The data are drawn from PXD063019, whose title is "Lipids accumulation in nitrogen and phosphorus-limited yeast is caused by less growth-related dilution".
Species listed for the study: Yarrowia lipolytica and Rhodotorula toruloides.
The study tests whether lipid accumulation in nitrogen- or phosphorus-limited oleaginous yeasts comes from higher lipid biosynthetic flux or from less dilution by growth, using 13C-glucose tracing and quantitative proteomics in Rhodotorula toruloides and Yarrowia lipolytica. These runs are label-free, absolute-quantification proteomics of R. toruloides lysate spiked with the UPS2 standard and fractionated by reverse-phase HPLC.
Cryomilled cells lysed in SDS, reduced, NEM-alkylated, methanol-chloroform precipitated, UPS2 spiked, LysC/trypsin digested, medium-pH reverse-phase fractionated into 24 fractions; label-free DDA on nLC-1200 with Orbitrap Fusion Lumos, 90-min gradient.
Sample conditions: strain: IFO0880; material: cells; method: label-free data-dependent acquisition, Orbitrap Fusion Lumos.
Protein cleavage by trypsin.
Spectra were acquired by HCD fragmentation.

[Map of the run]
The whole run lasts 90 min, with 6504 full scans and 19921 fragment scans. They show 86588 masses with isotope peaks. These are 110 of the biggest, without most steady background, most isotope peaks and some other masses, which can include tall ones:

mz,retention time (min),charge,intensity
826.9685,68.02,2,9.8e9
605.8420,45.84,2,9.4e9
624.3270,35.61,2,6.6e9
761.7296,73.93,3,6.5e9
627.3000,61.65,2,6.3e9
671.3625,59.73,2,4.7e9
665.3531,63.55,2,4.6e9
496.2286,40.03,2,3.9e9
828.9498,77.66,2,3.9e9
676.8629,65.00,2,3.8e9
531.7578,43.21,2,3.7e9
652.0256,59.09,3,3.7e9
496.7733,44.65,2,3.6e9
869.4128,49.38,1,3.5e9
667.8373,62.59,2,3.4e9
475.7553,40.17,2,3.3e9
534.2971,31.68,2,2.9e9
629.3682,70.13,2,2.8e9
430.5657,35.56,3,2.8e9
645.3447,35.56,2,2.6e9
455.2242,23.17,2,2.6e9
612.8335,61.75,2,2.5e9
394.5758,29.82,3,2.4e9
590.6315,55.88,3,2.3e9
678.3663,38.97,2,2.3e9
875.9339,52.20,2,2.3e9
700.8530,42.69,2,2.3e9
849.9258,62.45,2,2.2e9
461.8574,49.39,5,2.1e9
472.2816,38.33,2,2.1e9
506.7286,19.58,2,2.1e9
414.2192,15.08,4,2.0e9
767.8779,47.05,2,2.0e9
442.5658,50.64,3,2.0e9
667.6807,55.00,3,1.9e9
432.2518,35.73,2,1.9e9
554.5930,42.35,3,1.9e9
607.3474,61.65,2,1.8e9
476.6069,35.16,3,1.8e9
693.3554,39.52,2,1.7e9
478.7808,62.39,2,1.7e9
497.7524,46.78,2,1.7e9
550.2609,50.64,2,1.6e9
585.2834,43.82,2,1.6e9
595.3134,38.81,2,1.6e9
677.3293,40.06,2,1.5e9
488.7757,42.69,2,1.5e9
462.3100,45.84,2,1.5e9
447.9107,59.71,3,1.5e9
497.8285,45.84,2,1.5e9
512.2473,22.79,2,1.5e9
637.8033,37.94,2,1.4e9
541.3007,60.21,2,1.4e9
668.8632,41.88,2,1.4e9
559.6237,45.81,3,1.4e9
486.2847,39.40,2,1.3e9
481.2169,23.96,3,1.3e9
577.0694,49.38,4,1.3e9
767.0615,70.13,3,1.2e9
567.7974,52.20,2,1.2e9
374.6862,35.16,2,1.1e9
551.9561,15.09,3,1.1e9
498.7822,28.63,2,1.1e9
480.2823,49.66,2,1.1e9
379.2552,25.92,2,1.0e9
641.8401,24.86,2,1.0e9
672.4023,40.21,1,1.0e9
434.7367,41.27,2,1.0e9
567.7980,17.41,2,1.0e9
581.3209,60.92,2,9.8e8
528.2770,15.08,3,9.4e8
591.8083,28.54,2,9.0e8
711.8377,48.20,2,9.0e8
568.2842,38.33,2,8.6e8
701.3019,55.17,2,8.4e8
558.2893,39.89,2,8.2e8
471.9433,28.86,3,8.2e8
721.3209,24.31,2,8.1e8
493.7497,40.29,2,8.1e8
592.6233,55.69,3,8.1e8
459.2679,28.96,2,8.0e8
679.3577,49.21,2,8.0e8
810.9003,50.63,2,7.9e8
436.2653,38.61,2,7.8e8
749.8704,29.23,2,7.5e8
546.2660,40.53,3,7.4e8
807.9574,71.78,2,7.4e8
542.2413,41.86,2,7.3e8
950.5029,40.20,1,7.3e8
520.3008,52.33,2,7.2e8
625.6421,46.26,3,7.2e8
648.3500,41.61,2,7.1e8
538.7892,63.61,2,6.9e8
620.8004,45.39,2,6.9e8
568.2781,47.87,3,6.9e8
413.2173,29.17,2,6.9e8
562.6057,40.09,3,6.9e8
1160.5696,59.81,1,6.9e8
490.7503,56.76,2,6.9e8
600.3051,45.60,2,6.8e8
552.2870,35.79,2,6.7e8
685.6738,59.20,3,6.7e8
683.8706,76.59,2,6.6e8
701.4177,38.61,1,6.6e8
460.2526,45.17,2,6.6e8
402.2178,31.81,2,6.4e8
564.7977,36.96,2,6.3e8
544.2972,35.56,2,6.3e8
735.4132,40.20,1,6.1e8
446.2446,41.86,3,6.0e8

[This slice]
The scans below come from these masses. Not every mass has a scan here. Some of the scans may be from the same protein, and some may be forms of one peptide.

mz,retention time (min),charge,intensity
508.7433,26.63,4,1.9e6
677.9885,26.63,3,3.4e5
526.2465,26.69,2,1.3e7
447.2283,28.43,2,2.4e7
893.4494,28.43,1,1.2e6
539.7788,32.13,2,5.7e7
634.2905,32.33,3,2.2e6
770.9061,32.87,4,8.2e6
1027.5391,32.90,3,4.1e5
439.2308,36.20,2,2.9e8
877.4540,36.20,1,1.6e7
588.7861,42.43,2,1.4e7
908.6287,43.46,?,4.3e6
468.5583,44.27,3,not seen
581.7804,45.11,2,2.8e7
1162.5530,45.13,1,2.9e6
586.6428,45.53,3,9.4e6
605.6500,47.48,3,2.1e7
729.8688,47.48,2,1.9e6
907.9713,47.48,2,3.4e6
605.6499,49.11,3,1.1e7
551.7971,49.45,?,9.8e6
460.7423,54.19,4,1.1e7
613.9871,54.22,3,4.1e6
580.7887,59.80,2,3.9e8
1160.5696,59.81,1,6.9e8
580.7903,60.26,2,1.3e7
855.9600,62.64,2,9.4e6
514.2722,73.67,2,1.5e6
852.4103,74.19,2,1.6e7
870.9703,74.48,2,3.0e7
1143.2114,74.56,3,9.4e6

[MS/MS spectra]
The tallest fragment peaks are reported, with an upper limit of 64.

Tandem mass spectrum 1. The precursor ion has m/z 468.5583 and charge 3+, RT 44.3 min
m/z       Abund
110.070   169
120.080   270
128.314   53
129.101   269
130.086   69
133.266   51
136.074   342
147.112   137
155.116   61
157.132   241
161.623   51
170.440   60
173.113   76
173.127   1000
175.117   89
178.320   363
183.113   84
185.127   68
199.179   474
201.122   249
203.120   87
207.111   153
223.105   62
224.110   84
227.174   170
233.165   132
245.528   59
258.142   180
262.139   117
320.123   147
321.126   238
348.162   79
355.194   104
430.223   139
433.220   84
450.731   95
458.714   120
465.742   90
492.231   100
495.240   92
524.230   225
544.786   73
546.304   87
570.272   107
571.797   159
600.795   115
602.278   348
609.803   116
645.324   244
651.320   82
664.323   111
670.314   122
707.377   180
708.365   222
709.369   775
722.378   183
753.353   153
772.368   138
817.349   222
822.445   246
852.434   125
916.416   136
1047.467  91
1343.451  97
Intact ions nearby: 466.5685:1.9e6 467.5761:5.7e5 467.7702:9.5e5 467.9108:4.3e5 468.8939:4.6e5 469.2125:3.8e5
What each peak is:
110.070 → immonium H
129.101 → y1-18
130.086 → y1-17
147.112 → y1
173.127 → a2
183.113 → b2-18
201.122 → b2
258.142 → b3
262.139 → y2
458.714 → y8^2
492.231 → y9-64^2
524.230 → y9^2
602.278 → y11^2
670.314 → y6
753.353 → y7-64
817.349 → y7
916.416 → y8
1047.467 → y9
Suggested sequence: SLGVMVM[Oxidation]VHGDDK
How sure: very strong, 99%
From: proline--tRNA ligase (FGENESH: predicted gene_16.126, A0A0K3CNM3)

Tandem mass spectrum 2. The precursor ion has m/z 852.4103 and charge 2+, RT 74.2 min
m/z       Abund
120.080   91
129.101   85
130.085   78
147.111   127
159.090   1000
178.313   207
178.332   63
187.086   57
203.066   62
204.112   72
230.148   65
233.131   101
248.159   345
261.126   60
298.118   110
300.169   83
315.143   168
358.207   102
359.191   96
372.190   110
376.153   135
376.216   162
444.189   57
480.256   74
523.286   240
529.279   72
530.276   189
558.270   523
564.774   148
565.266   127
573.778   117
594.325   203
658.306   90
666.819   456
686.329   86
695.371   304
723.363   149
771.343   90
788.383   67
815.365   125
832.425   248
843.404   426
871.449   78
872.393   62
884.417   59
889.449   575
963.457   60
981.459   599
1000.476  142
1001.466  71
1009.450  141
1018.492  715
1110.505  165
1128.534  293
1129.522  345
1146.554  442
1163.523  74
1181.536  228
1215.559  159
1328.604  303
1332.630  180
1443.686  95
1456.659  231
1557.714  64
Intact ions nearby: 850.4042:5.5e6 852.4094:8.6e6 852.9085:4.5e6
What each peak is:
120.080 → immonium F
129.101 → y1-18
130.085 → y1-17
147.111 → y1
159.090 → immonium W
230.148 → y2-18
248.159 → y2
300.169 → LW internal
315.143 → WQ internal
358.207 → y3-18
359.191 → y3-17
372.190 → b3
376.216 → y3
444.189 → WQE internal
523.286 → y4
530.276 → a4
558.270 → b4
564.774 → y10-18^2
565.266 → y10-17^2
573.778 → y10^2
594.325 → y5
658.306 → y11-17^2
666.819 → y11^2
686.329 → b5
695.371 → y6
723.363 → y12^2
788.383 → y13-17^2
815.365 → b6
832.425 → y7
843.404 → prec-18^2
871.449 → y8-18
872.393 → b7
889.449 → y8
981.459 → a8
1000.476 → y9-18
1001.466 → y9-17
1009.450 → b8
1018.492 → y9
1110.505 → b9
1128.534 → y10-18
1129.522 → y10-17
1146.554 → y10
1163.523 → b10-18
1181.536 → b10
1328.604 → b11
1332.630 → y11
1456.659 → b12
1557.714 → b13
Suggested sequence: [Glu->pyro-Glu]-EFLWQEGHTAFQTK
How sure: moderate, 75%
From: proline--tRNA ligase (FGENESH: predicted gene_16.126, A0A0K3CNM3), if the peptide is right

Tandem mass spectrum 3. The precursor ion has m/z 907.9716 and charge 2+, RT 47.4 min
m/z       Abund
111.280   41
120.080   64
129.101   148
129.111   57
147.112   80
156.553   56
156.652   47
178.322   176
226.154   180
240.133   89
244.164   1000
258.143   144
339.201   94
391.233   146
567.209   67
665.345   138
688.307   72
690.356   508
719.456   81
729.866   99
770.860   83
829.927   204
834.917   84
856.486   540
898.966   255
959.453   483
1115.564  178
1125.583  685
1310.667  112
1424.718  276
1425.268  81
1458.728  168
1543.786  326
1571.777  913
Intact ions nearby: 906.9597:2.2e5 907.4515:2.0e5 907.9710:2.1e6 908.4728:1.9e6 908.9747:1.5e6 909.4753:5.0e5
What each peak is:
120.080 → immonium F
129.101 → a2
147.112 → y1
226.154 → y2-18
240.133 → b3-18
244.164 → y2
258.143 → b3
339.201 → b4-18
391.233 → y3
665.345 → y12^2
690.356 → y6
729.866 → y13^2
829.927 → y15^2
834.917 → b16^2
856.486 → b8
898.966 → prec-18^2
959.453 → y9
1115.564 → y10
1125.583 → b11
1310.667 → b13
1424.718 → b14
1458.728 → y13
1543.786 → a15
1571.777 → b15
Suggested sequence: GVTVETIRPGDGQNFPK
How sure: very strong, 99%
From: peptidylprolyl isomerase (AAT19DRAFT_13362, A0A061B4V9)

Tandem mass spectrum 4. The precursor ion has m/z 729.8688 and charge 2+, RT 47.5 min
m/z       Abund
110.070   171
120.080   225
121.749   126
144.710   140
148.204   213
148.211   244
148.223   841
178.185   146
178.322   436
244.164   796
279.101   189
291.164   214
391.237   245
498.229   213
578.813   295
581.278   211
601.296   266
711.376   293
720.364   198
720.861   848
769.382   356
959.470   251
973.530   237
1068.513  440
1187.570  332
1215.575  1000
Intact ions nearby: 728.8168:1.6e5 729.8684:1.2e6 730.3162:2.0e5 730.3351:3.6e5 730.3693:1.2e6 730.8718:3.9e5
Against scan 3, this peptide measures about 356.21 Da lighter. The two peak together, so the shorter may have broken off the longer in the ion source. Recurring here: scan 3's y2, y3 and y9. Shifted by that mass: that scan's b11 to 769.382 (b7 here), b14 to 1068.513 (b10 here), b15 to 1215.575 (b11 here).
What each peak is:
120.080 → immonium F
244.164 → y2
391.237 → y3
720.861 → prec-18^2
769.382 → b7
959.470 → y9
1068.513 → b10
1215.575 → b11
Suggested sequence: ETIRPGDGQNFPK
How sure: moderate, 80%
From: peptidylprolyl isomerase (AAT19DRAFT_13362, A0A061B4V9), if the peptide is right

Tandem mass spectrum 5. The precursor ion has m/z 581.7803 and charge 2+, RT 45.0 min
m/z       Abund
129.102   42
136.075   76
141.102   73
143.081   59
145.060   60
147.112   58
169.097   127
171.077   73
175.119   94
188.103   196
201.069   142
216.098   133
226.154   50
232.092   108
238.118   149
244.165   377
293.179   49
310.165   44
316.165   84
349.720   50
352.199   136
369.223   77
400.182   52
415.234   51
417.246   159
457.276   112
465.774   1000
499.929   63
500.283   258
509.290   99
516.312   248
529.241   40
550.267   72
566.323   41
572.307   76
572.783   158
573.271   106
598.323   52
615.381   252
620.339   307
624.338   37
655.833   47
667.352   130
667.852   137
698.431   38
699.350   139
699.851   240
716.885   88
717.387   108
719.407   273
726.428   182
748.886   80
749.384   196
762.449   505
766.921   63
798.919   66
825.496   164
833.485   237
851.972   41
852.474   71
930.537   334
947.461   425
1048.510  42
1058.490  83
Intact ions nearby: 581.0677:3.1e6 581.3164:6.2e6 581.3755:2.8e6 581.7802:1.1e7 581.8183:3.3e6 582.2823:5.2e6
What each peak is:
129.102 → y1-18
136.075 → immonium Y
147.112 → y1
188.103 → a2
216.098 → b2
226.154 → y2-18
244.165 → y2
457.276 → y5
573.271 → prec-17^2
620.339 → y6
719.407 → y7
947.461 → y8
1048.510 → y9
Suggested sequence: NTC[Nethylmaleimide]VYGGVPK
How sure: very strong, 99%
From: RNA helicase (AAT19DRAFT_10822, A0A2S9ZY25)

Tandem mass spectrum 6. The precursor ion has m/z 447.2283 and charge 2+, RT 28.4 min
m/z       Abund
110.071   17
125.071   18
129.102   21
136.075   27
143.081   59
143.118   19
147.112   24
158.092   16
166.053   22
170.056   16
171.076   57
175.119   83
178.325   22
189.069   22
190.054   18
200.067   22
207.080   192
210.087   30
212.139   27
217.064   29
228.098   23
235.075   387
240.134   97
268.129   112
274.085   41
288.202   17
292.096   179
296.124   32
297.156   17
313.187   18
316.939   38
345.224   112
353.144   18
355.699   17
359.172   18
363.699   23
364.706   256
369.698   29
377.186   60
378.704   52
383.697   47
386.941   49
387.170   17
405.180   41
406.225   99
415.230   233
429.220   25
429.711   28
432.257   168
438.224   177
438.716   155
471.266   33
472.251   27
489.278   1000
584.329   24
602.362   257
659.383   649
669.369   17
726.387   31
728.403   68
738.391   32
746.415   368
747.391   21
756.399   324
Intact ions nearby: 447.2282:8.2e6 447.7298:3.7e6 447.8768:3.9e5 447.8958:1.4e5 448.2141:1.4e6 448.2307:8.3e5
What each peak is:
158.092 → y1-17
171.076 → b2-64
175.119 → y1
207.080 → a2
217.064 → b2-18
228.098 → b3-64
235.075 → b2
274.085 → b3-18
288.202 → y2
292.096 → b3
345.224 → y3
364.706 → y8-18^2
377.186 → a4
387.170 → b4-18
405.180 → b4
415.230 → y4-17
432.257 → y4
438.224 → prec-18^2
438.716 → prec-17^2
471.266 → y5-18
472.251 → y5-17
489.278 → y5
602.362 → y6
659.383 → y7
728.403 → y8-18
746.415 → y8
Suggested sequence: M[Oxidation]SGLGSGLR
How sure: very strong, 99%
From: RNA helicase (AAT19DRAFT_10822, A0A2S9ZY25)

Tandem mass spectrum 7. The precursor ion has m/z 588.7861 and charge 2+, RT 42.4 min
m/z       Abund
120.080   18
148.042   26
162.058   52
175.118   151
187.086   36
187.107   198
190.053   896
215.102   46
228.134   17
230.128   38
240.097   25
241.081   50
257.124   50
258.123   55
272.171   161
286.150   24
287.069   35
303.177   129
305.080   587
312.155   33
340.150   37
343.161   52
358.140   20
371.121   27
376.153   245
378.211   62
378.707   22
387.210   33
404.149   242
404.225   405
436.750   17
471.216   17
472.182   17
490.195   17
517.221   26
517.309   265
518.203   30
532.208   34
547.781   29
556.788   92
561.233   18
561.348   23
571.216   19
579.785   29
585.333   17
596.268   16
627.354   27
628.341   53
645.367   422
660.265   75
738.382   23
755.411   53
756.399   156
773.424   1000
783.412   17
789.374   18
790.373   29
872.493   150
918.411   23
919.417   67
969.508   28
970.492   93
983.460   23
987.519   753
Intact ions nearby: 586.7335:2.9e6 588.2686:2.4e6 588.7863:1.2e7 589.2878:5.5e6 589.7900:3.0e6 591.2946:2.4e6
What each peak is:
162.058 → a1
175.118 → y1
187.107 → DV-28 internal
190.053 → b1
215.102 → DV internal
228.134 → VQ internal
241.081 → b2-64
257.124 → QQ internal
286.150 → y2-17
287.069 → b2-18
303.177 → y2
305.080 → b2
340.150 → b3-64
343.161 → DVQ internal
376.153 → a3
378.211 → y6-18^2
378.707 → y6-17^2
404.149 → b3
404.225 → y3
436.750 → y7^2
471.216 → DVQQ internal
517.309 → y4
532.208 → b4
556.788 → prec-64^2
579.785 → prec-18^2
596.268 → b5-64
627.354 → y5-18
628.341 → y5-17
645.367 → y5
660.265 → b5
755.411 → y6-18
756.399 → y6-17
773.424 → y6
872.493 → y7
969.508 → y8-18
970.492 → y8-17
987.519 → y8
Suggested sequence: [Acetyl]-M[Oxidation]DVQQLTQR
How sure: very strong, 99%
From: proline--tRNA ligase (FGENESH: predicted gene_16.126, A0A0K3CNM3)

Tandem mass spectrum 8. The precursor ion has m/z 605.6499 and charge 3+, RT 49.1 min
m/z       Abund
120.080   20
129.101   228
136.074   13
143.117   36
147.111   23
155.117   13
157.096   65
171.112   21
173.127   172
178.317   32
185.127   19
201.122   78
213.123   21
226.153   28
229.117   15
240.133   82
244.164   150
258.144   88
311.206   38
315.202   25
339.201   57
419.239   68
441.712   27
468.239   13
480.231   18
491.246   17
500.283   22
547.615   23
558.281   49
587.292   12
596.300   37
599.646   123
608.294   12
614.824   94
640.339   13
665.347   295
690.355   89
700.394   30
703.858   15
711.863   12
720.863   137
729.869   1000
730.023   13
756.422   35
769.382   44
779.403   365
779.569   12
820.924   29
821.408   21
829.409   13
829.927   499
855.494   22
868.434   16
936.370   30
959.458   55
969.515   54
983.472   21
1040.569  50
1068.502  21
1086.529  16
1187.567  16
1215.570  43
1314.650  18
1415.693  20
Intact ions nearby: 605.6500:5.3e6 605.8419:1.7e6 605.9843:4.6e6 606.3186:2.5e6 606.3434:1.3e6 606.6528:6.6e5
Same neutral mass as scan 3, at another charge, but 2 min later. Shared peaks include that scan's b3, y1, y2, y6, y9, y12^2, y13^2 and y15^2.
What each peak is:
120.080 → immonium F
129.101 → a2
147.111 → y1
157.096 → b2
173.127 → VT-28 internal
201.122 → VT internal
226.153 → y2-18
229.117 → VE internal
240.133 → b3-18
244.164 → y2
258.144 → b3
339.201 → b4-18
468.239 → b5-18
480.231 → y9^2
500.283 → ETIR internal
558.281 → y10^2
599.646 → prec-18^3
614.824 → y11^2
665.347 → y12^2
690.355 → y6
703.858 → b14-18^2
720.863 → y13-18^2
729.869 → y13^2
779.403 → y14^2
820.924 → y15-18^2
821.408 → y15-17^2
829.927 → y15^2
959.458 → y9
Suggested sequence: GVTVETIRPGDGQNFPK
How sure: very strong, 99%
From: peptidylprolyl isomerase (AAT19DRAFT_13362, A0A061B4V9)
Probably mixed in: AVANVNDVIAPK, 2+, precursor 605.84. Ions: b2 171.112, y3 315.202, y7 756.422, y8 855.494, y10 1040.569

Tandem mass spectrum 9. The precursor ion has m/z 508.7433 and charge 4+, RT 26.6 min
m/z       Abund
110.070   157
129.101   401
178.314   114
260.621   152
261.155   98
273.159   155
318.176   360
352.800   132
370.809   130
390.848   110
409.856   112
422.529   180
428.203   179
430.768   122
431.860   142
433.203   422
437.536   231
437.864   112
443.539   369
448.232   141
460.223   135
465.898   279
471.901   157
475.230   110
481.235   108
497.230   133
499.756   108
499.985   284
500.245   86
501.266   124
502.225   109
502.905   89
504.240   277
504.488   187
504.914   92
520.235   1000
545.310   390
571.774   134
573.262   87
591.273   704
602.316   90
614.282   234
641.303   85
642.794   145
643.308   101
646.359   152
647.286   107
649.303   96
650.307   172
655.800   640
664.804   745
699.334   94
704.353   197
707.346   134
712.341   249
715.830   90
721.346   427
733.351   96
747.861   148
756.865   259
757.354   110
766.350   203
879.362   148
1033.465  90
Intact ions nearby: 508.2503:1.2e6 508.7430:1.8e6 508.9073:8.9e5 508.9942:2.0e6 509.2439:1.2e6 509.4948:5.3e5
What each peak is:
110.070 → immonium H
129.101 → y1-18
260.621 → y5^2
261.155 → y2
273.159 → a3
318.176 → y3
390.848 → b10^3
409.856 → b11^3
433.203 → y4
443.539 → b12^3
481.235 → b13^3
500.245 → y10^2
501.266 → b5
502.225 → y5-18
504.240 → prec-18^4
504.488 → prec-17^4
504.914 → b14^3
520.235 → y5
573.262 → y6-18
591.273 → y6
602.316 → b6
614.282 → b11^2
641.303 → y12-18^2
650.307 → y12^2
655.800 → b12-18^2
664.804 → b12^2
704.353 → y7
712.341 → b13-18^2
715.830 → y13^2
721.346 → b13^2
733.351 → b7
747.861 → b14-18^2
756.865 → b14^2
766.350 → y14^2
Suggested sequence: KGDTVTMHYHGTLASN[Deamidated]GNK
How sure: very strong, 99%
From: peptidylprolyl isomerase (AAT19DRAFT_13362, A0A061B4V9)

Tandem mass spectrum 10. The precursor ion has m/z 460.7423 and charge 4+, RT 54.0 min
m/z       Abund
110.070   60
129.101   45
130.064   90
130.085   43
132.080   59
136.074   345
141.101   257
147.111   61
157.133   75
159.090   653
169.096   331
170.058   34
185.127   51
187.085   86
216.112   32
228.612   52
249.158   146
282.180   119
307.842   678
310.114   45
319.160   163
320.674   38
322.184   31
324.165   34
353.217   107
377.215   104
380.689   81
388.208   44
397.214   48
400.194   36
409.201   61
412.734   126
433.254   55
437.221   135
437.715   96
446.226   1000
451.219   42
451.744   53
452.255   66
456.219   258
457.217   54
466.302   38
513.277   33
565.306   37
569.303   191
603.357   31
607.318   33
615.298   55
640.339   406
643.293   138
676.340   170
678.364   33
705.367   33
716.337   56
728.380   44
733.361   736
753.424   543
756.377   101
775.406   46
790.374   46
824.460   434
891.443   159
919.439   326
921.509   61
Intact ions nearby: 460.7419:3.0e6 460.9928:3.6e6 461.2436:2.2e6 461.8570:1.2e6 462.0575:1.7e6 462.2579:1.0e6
What each peak is:
110.070 → immonium H
129.101 → y1-18
130.085 → y1-17
136.074 → immonium Y
141.101 → PA-28 internal
147.111 → y1
157.133 → AL-28 internal
159.090 → immonium W
169.096 → PA internal
185.127 → AL internal
228.612 → y4^2
249.158 → a2
282.180 → PAL internal
307.842 → y9^3
310.114 → HGD internal
319.160 → y3
320.674 → y6^2
322.184 → AIH internal
353.217 → PALA internal
377.215 → y7^2
400.194 → RQD internal
412.734 → y8^2
433.254 → b3
451.219 → b7-18^2
452.255 → y9-18^2
456.219 → y4
457.217 → RQDG internal
466.302 → PALAI internal
513.277 → LRQD internal
569.303 → y5
603.357 → PALAIH internal
640.339 → y6
676.340 → b5
705.367 → a6
716.337 → b6-17
733.361 → b6
753.424 → y7
824.460 → y8
891.443 → a7
919.439 → b7
921.509 → y9
Suggested sequence: YLRQDGWPALAIHGDK
How sure: very strong, 99%
From: RNA helicase (AAT19DRAFT_10822, A0A2S9ZY25)

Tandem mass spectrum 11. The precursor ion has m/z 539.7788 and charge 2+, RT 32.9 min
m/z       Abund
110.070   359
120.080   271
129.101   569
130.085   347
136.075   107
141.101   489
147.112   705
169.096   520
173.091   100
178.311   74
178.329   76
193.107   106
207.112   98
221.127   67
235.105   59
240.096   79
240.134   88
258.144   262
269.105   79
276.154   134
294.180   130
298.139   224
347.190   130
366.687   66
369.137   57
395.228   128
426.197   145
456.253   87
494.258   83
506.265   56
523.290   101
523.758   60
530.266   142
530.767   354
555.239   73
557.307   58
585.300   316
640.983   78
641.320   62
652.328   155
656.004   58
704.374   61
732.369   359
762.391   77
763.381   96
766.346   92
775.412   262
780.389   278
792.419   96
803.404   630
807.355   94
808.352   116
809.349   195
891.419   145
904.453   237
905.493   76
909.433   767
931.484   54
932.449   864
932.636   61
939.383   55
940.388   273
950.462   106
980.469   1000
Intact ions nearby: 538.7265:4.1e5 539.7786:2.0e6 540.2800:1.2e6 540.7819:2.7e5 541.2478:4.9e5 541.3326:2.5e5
What each peak is:
120.080 → immonium F
129.101 → y1-18
130.085 → y1-17
147.112 → y1
258.144 → y2-18
276.154 → y2
347.190 → y3
366.687 → b6^2
456.253 → b4
494.258 → y4
530.767 → prec-18^2
585.300 → b5
704.374 → a6
732.369 → b6
775.412 → a7
803.404 → b7
904.453 → y8-18
932.449 → b8
Suggested sequence: RGLEEFAEK
How sure: strong, 95%
From: phosphogluconate dehydrogenase (NADP(+)-dependent, decarboxylating) (FGENESH: predicted gene_13.140, A0A0K3CLC4)

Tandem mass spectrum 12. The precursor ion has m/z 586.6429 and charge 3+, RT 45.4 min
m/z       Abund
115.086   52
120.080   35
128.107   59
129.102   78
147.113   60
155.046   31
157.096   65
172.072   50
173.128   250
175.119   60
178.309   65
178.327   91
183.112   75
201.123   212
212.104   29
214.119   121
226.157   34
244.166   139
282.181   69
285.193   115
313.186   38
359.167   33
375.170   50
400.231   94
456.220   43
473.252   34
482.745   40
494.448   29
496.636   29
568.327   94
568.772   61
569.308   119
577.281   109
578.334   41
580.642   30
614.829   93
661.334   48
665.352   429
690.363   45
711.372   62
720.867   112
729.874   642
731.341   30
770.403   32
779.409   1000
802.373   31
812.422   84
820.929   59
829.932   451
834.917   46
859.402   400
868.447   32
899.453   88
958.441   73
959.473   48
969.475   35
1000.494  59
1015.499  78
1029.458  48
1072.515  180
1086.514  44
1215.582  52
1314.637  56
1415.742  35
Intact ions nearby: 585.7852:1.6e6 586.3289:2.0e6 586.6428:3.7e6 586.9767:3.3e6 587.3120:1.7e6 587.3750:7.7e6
Against scan 8, the neutral mass is about 57.02 Da lighter. The peaks in common include scan 8's y2, y6, y9, y11^2, y12^2, y13^2, y14^2 and y15^2. Shifted by that mass: that scan's b3 to 201.123 (b2 here).
What each peak is:
120.080 → immonium F
129.102 → y1-18
147.113 → y1
173.128 → a2
183.112 → b2-18
201.123 → b2
226.157 → y2-18
244.166 → y2
282.181 → b3-18
400.231 → b7^2
580.642 → prec-18^3
614.829 → y11^2
665.352 → y12^2
690.363 → y6
720.867 → y13-18^2
729.874 → y13^2
770.403 → y14-18^2
779.409 → y14^2
820.929 → y15-18^2
829.932 → y15^2
959.473 → y9
Suggested sequence: VTVETIRPGDGQNFPK
How sure: very strong, 99%
From: peptidylprolyl isomerase (AAT19DRAFT_13362, A0A061B4V9)

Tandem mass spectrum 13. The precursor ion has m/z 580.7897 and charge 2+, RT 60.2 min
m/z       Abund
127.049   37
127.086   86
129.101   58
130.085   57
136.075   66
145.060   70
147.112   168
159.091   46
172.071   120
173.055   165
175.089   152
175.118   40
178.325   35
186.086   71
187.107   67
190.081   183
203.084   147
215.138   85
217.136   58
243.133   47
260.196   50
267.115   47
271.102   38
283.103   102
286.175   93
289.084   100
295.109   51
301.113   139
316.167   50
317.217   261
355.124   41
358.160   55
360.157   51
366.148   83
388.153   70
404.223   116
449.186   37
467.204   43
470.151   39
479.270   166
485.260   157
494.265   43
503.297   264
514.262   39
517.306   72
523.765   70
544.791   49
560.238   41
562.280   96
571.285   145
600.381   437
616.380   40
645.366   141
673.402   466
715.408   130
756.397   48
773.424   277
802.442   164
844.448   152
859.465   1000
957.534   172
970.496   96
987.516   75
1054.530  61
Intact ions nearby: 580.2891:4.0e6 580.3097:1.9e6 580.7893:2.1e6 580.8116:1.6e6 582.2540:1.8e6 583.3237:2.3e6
Relative to scan 7, this peptide measures about 15.99 Da lighter. Shared peaks include scan 7's y1, y3, y4, y5, y6 and y8. Moved by the same mass: that scan's b2 to 289.084, b3 to 388.153.
What each peak is:
175.118 → y1
289.084 → b2
360.157 → a3
388.153 → b3
404.223 → y3
485.260 → y8-18^2
494.265 → y8^2
517.306 → y4
645.366 → y5
756.397 → y6-17
773.424 → y6
970.496 → y8-17
987.516 → y8
Suggested sequence: [Acetyl]-MDVQQLTQR
How sure: strong, 95%
From: proline--tRNA ligase (FGENESH: predicted gene_16.126, A0A0K3CNM3)
Probably mixed in: DGQGEGLWGLK, 2+, precursor 580.29. Ions: y1 147.112, b2 173.055, y2 260.196, b3 301.113, y3 317.217, y4 503.297, y5 616.380, y6 673.402, y7 802.442, y8 859.465

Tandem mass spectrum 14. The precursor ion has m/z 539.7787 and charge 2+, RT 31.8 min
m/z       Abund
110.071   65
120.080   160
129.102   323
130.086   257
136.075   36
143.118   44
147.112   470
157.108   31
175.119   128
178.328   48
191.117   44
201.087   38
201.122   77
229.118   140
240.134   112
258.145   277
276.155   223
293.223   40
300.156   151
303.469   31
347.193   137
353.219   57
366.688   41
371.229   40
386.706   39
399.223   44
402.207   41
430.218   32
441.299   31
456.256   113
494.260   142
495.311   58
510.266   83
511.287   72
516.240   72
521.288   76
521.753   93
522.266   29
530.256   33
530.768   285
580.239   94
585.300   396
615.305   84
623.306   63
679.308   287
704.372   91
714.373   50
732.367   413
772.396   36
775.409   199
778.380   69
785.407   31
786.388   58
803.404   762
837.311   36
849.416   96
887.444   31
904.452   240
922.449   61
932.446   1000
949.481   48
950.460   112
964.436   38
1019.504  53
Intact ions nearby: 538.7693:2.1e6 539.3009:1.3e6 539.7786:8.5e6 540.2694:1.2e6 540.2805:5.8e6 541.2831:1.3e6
Same precursor as scan 11. Shared peaks include that scan's b6, b6^2, b7, b8, y1, y2, y3 and y4.
What each peak is:
120.080 → immonium F
129.102 → y1-18
130.086 → y1-17
147.112 → y1
201.087 → AE internal
258.145 → y2-18
276.155 → y2
300.156 → GLE internal
347.193 → y3
366.688 → b6^2
402.207 → b7^2
456.256 → b4
494.260 → y4
585.300 → b5
623.306 → y5
704.372 → a6
732.367 → b6
775.409 → a7
803.404 → b7
904.452 → a8
922.449 → y8
932.446 → b8
Suggested sequence: RGLEEFAEK
How sure: very strong, 99%
From: phosphogluconate dehydrogenase (NADP(+)-dependent, decarboxylating) (FGENESH: predicted gene_13.140, A0A0K3CLC4)

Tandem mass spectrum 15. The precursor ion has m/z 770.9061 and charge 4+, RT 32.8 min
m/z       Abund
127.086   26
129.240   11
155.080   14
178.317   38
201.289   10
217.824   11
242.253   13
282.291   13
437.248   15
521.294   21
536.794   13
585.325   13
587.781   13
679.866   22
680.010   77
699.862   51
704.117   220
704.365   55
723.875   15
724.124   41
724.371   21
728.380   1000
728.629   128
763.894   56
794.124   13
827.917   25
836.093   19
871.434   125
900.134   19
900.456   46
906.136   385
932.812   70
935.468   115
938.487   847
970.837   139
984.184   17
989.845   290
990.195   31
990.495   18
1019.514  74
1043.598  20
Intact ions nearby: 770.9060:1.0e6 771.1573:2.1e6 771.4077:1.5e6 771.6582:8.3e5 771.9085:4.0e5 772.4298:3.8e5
What each peak is:
127.086 → GP-28 internal
155.080 → GP internal
680.010 → y18^3
699.862 → y12^2
704.117 → y25^4
704.365 → y25^4+i
728.380 → y26^4
728.629 → y26^4+i
763.894 → y13^2
827.917 → y14^2
836.093 → y22^3
871.434 → y15^2
906.136 → y24^3
935.468 → y16^2
938.487 → y25^3
970.837 → y26^3
989.845 → y27^3
1019.514 → y18^2
1043.598 → b10
Suggested sequence: IGPPPIRPSQPAQSQQQQQQRPQSTAAR
How sure: strong, 90%
From: glucan 1,4-alpha-glucosidase (AAT19DRAFT_14743, A0A2T0A8P9)

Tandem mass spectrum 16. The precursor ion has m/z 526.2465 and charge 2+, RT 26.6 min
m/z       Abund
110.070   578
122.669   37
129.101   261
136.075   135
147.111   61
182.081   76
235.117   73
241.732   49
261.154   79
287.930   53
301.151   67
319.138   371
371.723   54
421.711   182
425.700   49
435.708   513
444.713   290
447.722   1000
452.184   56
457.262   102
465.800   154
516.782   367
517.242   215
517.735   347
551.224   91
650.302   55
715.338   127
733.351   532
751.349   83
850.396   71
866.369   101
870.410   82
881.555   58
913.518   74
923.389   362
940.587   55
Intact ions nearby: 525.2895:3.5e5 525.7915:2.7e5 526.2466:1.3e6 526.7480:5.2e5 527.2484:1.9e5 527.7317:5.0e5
What each peak is:
110.070 → immonium H
136.075 → immonium Y
182.081 → y1
301.151 → b3
319.138 → y2
435.708 → b8^2
517.242 → prec-18^2
517.735 → prec-17^2
551.224 → y4
715.338 → b7-18
733.351 → b7
866.369 → y7
870.410 → b8
923.389 → y8
Suggested sequence: KGDTVTMHY
How sure: very strong, 99%
From: peptidylprolyl isomerase (AAT19DRAFT_13362, A0A061B4V9)

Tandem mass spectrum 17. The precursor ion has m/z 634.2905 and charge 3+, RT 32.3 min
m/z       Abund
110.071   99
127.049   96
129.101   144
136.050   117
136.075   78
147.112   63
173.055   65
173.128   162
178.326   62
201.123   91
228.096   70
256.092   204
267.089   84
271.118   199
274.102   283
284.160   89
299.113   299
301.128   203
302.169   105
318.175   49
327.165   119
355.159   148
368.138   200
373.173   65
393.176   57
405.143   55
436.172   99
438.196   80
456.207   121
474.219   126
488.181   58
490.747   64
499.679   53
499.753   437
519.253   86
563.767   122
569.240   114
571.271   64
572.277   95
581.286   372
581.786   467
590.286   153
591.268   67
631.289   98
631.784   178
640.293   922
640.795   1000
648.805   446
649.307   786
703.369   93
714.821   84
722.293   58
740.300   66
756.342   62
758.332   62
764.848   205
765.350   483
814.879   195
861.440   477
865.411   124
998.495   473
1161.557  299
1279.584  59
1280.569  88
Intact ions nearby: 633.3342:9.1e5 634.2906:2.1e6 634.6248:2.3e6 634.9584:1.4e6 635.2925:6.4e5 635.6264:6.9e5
What each peak is:
110.071 → immonium H
129.101 → y1-18
136.075 → immonium Y
147.112 → y1
173.055 → b2
173.128 → TV-28 internal
201.123 → TV internal
256.092 → b3-18
274.102 → b3
284.160 → TVT[Dehydrated] internal
301.128 → YH internal
318.175 → y3
355.159 → b4-18
368.138 → T[Dehydrated]MH[Oxidation] internal
373.173 → b4
438.196 → b5-18
456.207 → b5
490.747 → y10-18^2
499.753 → y10^2
519.253 → y5
569.240 → b6-18
572.277 → y6-18
581.286 → y11^2
581.786 → y11^2+i
590.286 → y6
648.805 → y12-18^2
703.369 → y7
714.821 → y13-17^2
722.293 → b7-18
740.300 → b7
756.342 → y14-17^2
764.848 → y14^2
861.440 → y9
998.495 → y10
1161.557 → y11
Suggested sequence: GDTVT[Dehydrated]MH[Oxidation]YHGTLASNGNK
How sure: weak, 60%
Competing matches: GDTVT[Dehydrated]M[Oxidation]HYHGTLASNGNK (very weak, 30%)
Positional isomers that this scan does not fully resolve.
From: peptidylprolyl isomerase (AAT19DRAFT_13362, A0A061B4V9)

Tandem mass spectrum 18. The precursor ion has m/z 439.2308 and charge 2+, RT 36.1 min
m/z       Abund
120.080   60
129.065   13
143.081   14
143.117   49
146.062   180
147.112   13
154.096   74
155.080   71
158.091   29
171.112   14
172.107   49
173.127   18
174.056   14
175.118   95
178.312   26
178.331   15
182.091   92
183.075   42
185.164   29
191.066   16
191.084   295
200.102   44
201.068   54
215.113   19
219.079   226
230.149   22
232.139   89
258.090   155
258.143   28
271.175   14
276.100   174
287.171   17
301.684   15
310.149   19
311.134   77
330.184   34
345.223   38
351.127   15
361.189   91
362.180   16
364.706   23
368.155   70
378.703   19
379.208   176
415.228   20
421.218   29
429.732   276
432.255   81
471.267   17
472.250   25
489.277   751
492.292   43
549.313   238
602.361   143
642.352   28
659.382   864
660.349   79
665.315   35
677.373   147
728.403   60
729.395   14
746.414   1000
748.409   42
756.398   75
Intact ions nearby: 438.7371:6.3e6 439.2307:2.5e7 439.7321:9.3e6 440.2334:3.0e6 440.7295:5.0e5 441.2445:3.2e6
Relative to scan 6, this peptide measures about 16.00 Da lighter. Shared peaks include that scan's y1, y3, y4, y5, y6, y7 and y8. Shifted by that mass: scan 6's b2 to 219.079, b3 to 276.100.
What each peak is:
143.117 → GL-28 internal
158.091 → y1-17
171.112 → GL internal
175.118 → y1
191.084 → a2
201.068 → b2-18
219.079 → b2
258.090 → b3-18
258.143 → SGL internal
271.175 → y2-17
276.100 → b3
301.684 → y6^2
345.223 → y3
364.706 → y8-18^2
415.228 → y4-17
432.255 → y4
471.267 → y5-18
472.250 → y5-17
489.277 → y5
602.361 → y6
642.352 → y7-17
659.382 → y7
728.403 → y8-18
746.414 → y8
Suggested sequence: MSGLGSGLR
How sure: very strong, 99%
From: RNA helicase (AAT19DRAFT_10822, A0A2S9ZY25)
Probably mixed in: QAQGLFGR, 2+, precursor 438.74. Ions: b2 200.102, y2 232.139, y3 379.208, y4 492.292, y5 549.313, y6 677.373, y7 748.409

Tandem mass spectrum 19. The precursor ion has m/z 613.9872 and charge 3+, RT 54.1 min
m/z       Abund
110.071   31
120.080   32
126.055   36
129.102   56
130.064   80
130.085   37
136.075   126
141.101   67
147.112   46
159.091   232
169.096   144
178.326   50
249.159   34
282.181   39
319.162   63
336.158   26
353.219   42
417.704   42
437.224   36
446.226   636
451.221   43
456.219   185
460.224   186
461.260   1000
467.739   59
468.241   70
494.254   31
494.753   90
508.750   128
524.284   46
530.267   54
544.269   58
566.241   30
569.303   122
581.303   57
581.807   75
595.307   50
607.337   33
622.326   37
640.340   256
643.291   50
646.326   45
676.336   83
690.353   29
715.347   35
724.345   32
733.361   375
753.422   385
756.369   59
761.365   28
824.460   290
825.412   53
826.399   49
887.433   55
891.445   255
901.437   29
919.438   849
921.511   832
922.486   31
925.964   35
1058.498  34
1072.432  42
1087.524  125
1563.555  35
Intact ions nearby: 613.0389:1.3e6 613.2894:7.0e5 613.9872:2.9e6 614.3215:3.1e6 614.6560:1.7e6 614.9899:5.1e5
The same neutral mass as scan 10, at another charge and at about the same time. The peaks in common include scan 10's y1, y3, y4, y5, y6, y7, y8 and y9.
What each peak is:
110.071 → immonium H
129.102 → y1-18
130.085 → y1-17
136.075 → immonium Y
141.101 → PA-28 internal
147.112 → y1
159.091 → immonium W
169.096 → PA internal
249.159 → a2
282.181 → PAL internal
319.162 → y3
353.219 → PALA internal
451.221 → b7-18^2
456.219 → y4
460.224 → b7^2
461.260 → y9^2
508.750 → b8^2
544.269 → b9^2
569.303 → y5
622.326 → y6-18
640.340 → y6
676.336 → b5
715.347 → b6-18
733.361 → b6
753.422 → y7
824.460 → y8
891.445 → a7
901.437 → b7-18
919.438 → b7
921.511 → y9
1087.524 → b9
Suggested sequence: YLRQDGWPALAIHGDK
How sure: very strong, 99%
From: RNA helicase (AAT19DRAFT_10822, A0A2S9ZY25)

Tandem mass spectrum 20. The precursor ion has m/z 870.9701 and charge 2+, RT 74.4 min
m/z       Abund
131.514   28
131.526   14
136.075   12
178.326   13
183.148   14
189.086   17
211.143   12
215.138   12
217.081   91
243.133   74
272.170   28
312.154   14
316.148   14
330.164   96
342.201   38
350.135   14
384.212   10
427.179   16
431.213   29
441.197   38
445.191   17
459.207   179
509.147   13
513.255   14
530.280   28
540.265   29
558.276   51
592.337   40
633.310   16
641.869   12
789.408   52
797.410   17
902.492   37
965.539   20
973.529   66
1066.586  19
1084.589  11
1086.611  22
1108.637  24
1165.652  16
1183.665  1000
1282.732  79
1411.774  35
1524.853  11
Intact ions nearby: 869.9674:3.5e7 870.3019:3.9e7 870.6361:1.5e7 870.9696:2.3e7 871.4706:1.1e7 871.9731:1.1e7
What each peak is:
183.148 → PI-28 internal
189.086 → a2
211.143 → PI internal
215.138 → EL-28 internal
217.081 → b2
243.133 → EL internal
312.154 → b3-18
330.164 → b3
342.201 → LEV internal
431.213 → a4
441.197 → b4-18
459.207 → b4
530.280 → a5
540.265 → b5-18
558.276 → b5
592.337 → y11^2
633.310 → y6
641.869 → y12^2
789.408 → y7
902.492 → y8
973.529 → y9
1086.611 → y10
1108.637 → b10
1165.652 → y11-18
1183.665 → y11
1282.732 → y12
1411.774 → y13
1524.853 → y14
Suggested sequence: SELEVPIAIRPTSETV
How sure: very strong, 99%
From: proline--tRNA ligase (FGENESH: predicted gene_16.126, A0A0K3CNM3)

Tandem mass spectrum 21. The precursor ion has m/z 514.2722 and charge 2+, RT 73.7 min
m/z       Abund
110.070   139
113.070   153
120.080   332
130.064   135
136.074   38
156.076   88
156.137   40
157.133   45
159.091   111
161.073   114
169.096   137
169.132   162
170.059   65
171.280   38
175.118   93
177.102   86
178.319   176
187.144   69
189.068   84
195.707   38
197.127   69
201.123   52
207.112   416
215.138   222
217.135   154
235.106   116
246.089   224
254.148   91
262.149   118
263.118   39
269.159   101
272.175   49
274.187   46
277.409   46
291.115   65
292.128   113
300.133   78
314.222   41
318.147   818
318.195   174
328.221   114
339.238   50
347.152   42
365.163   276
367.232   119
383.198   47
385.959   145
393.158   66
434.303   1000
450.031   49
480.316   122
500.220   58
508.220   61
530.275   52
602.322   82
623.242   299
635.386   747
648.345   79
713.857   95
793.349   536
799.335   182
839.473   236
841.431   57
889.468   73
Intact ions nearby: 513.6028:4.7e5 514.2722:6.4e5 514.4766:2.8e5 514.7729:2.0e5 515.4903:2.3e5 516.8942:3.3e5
What each peak is: -
Suggested sequence: no peptide assigned

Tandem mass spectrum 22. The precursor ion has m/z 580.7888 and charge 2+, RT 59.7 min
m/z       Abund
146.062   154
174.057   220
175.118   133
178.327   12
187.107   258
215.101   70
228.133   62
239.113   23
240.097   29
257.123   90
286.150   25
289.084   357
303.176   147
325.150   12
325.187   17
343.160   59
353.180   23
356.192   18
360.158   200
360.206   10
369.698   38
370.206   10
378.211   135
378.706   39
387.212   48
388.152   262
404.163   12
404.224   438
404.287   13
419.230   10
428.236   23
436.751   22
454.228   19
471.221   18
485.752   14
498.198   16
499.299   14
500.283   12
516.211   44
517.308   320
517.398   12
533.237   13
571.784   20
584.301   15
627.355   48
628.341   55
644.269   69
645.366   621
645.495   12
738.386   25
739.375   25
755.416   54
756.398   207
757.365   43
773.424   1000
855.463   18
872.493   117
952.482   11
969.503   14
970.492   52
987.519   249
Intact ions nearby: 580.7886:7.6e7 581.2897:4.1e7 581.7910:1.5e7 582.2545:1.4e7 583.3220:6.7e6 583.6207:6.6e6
The same precursor as scan 13 and at about the same time. The peaks in common include that scan's b2, b3, y1, y3, y4, y5, y6 and y8.
What each peak is:
146.062 → a1
174.057 → b1
175.118 → y1
187.107 → DV-28 internal
215.101 → DV internal
228.133 → VQ internal
257.123 → QQ internal
286.150 → y2-17
289.084 → b2
303.176 → y2
343.160 → DVQ internal
356.192 → VQQ internal
360.158 → a3
370.206 → QQL internal
378.211 → y6-18^2
378.706 → y6-17^2
387.212 → y6^2
388.152 → b3
404.224 → y3
428.236 → y7-17^2
436.751 → y7^2
471.221 → DVQQ internal
485.752 → y8-17^2
498.198 → b4-18
499.299 → y4-18
500.283 → y4-17
516.211 → b4
517.308 → y4
571.784 → prec-18^2
627.355 → y5-18
628.341 → y5-17
644.269 → b5
645.366 → y5
755.416 → y6-18
756.398 → y6-17
773.424 → y6
855.463 → y7-17
872.493 → y7
969.503 → y8-18
970.492 → y8-17
987.519 → y8
Suggested sequence: [Acetyl]-MDVQQLTQR
How sure: very strong, 99%
From: proline--tRNA ligase (FGENESH: predicted gene_16.126, A0A0K3CNM3)

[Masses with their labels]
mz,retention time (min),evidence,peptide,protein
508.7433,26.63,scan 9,KGDTVTMHYHGTLASN[Deamidated]GNK,peptidylprolyl isomerase (A0A061B4V9)
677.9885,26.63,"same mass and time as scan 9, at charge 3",KGDTVTMHYHGTLASN[Deamidated]GNK,peptidylprolyl isomerase (A0A061B4V9)
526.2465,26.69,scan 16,KGDTVTMHY,peptidylprolyl isomerase (A0A061B4V9)
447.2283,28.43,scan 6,M[Oxidation]SGLGSGLR,RNA helicase (A0A2S9ZY25)
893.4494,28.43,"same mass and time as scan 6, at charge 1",M[Oxidation]SGLGSGLR,RNA helicase (A0A2S9ZY25)
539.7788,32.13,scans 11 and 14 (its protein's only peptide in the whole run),RGLEEFAEK,"phosphogluconate dehydrogenase (NADP(+)-dependent, decarboxylating) (A0A0K3CLC4) (rests on one peptide)"
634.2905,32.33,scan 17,GDTVT[Dehydrated]MH[Oxidation]YHGTLASNGNK (site uncertain),peptidylprolyl isomerase (A0A061B4V9)
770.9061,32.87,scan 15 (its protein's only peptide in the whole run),IGPPPIRPSQPAQSQQQQQQRPQSTAAR,"glucan 1,4-alpha-glucosidase (A0A2T0A8P9) (rests on one peptide)"
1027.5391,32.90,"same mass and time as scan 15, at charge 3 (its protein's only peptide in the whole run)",IGPPPIRPSQPAQSQQQQQQRPQSTAAR,"glucan 1,4-alpha-glucosidase (A0A2T0A8P9) (rests on one peptide)"
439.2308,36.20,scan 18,MSGLGSGLR,RNA helicase (A0A2S9ZY25)
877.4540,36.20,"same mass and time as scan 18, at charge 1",MSGLGSGLR,RNA helicase (A0A2S9ZY25)
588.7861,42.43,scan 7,[Acetyl]-M[Oxidation]DVQQLTQR,proline--tRNA ligase (A0A0K3CNM3)
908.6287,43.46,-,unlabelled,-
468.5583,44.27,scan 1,SLGVMVM[Oxidation]VHGDDK,proline--tRNA ligase (A0A0K3CNM3)
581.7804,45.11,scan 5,NTC[Nethylmaleimide]VYGGVPK,RNA helicase (A0A2S9ZY25)
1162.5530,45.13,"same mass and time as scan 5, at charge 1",NTC[Nethylmaleimide]VYGGVPK,RNA helicase (A0A2S9ZY25)
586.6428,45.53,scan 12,VTVETIRPGDGQNFPK,peptidylprolyl isomerase (A0A061B4V9)
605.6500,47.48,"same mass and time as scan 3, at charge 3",GVTVETIRPGDGQNFPK,peptidylprolyl isomerase (A0A061B4V9)
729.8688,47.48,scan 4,ETIRPGDGQNFPK (uncertain),"peptidylprolyl isomerase (A0A061B4V9), if the peptide is right"
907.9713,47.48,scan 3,GVTVETIRPGDGQNFPK,peptidylprolyl isomerase (A0A061B4V9)
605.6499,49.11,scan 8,GVTVETIRPGDGQNFPK,peptidylprolyl isomerase (A0A061B4V9)
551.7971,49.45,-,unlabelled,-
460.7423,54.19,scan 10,YLRQDGWPALAIHGDK,RNA helicase (A0A2S9ZY25)
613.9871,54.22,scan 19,YLRQDGWPALAIHGDK,RNA helicase (A0A2S9ZY25)
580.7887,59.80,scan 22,[Acetyl]-MDVQQLTQR,proline--tRNA ligase (A0A0K3CNM3)
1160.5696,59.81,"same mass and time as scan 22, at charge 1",[Acetyl]-MDVQQLTQR,proline--tRNA ligase (A0A0K3CNM3)
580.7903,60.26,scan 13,[Acetyl]-MDVQQLTQR,proline--tRNA ligase (A0A0K3CNM3)
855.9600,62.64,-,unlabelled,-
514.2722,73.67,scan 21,unlabelled,-
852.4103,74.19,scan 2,[Glu->pyro-Glu]-EFLWQEGHTAFQTK (uncertain),"proline--tRNA ligase (A0A0K3CNM3), if the peptide is right"
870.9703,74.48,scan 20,SELEVPIAIRPTSETV,proline--tRNA ligase (A0A0K3CNM3)
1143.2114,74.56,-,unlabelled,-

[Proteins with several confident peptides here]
- Scans 1, 7, 13, 20 and 22: 3 peptides of proline--tRNA ligase (FGENESH: predicted gene_16.126, A0A0K3CNM3). These scans cover residues 1-9, 304-319 and 474-486 of its 711 residues. Scan 2 may belong here too.
- Scans 3, 8, 9, 12, 16 and 17: 5 peptides of peptidylprolyl isomerase (AAT19DRAFT_13362, A0A061B4V9). These scans cover residues 2-37 of its 109 residues. Scan 4 may belong here too.
- Scans 5, 6, 10, 18 and 19: 3 peptides of RNA helicase (AAT19DRAFT_10822, A0A2S9ZY25). These scans cover residues 67-75, 231-240 and 392-407 of its 554 residues.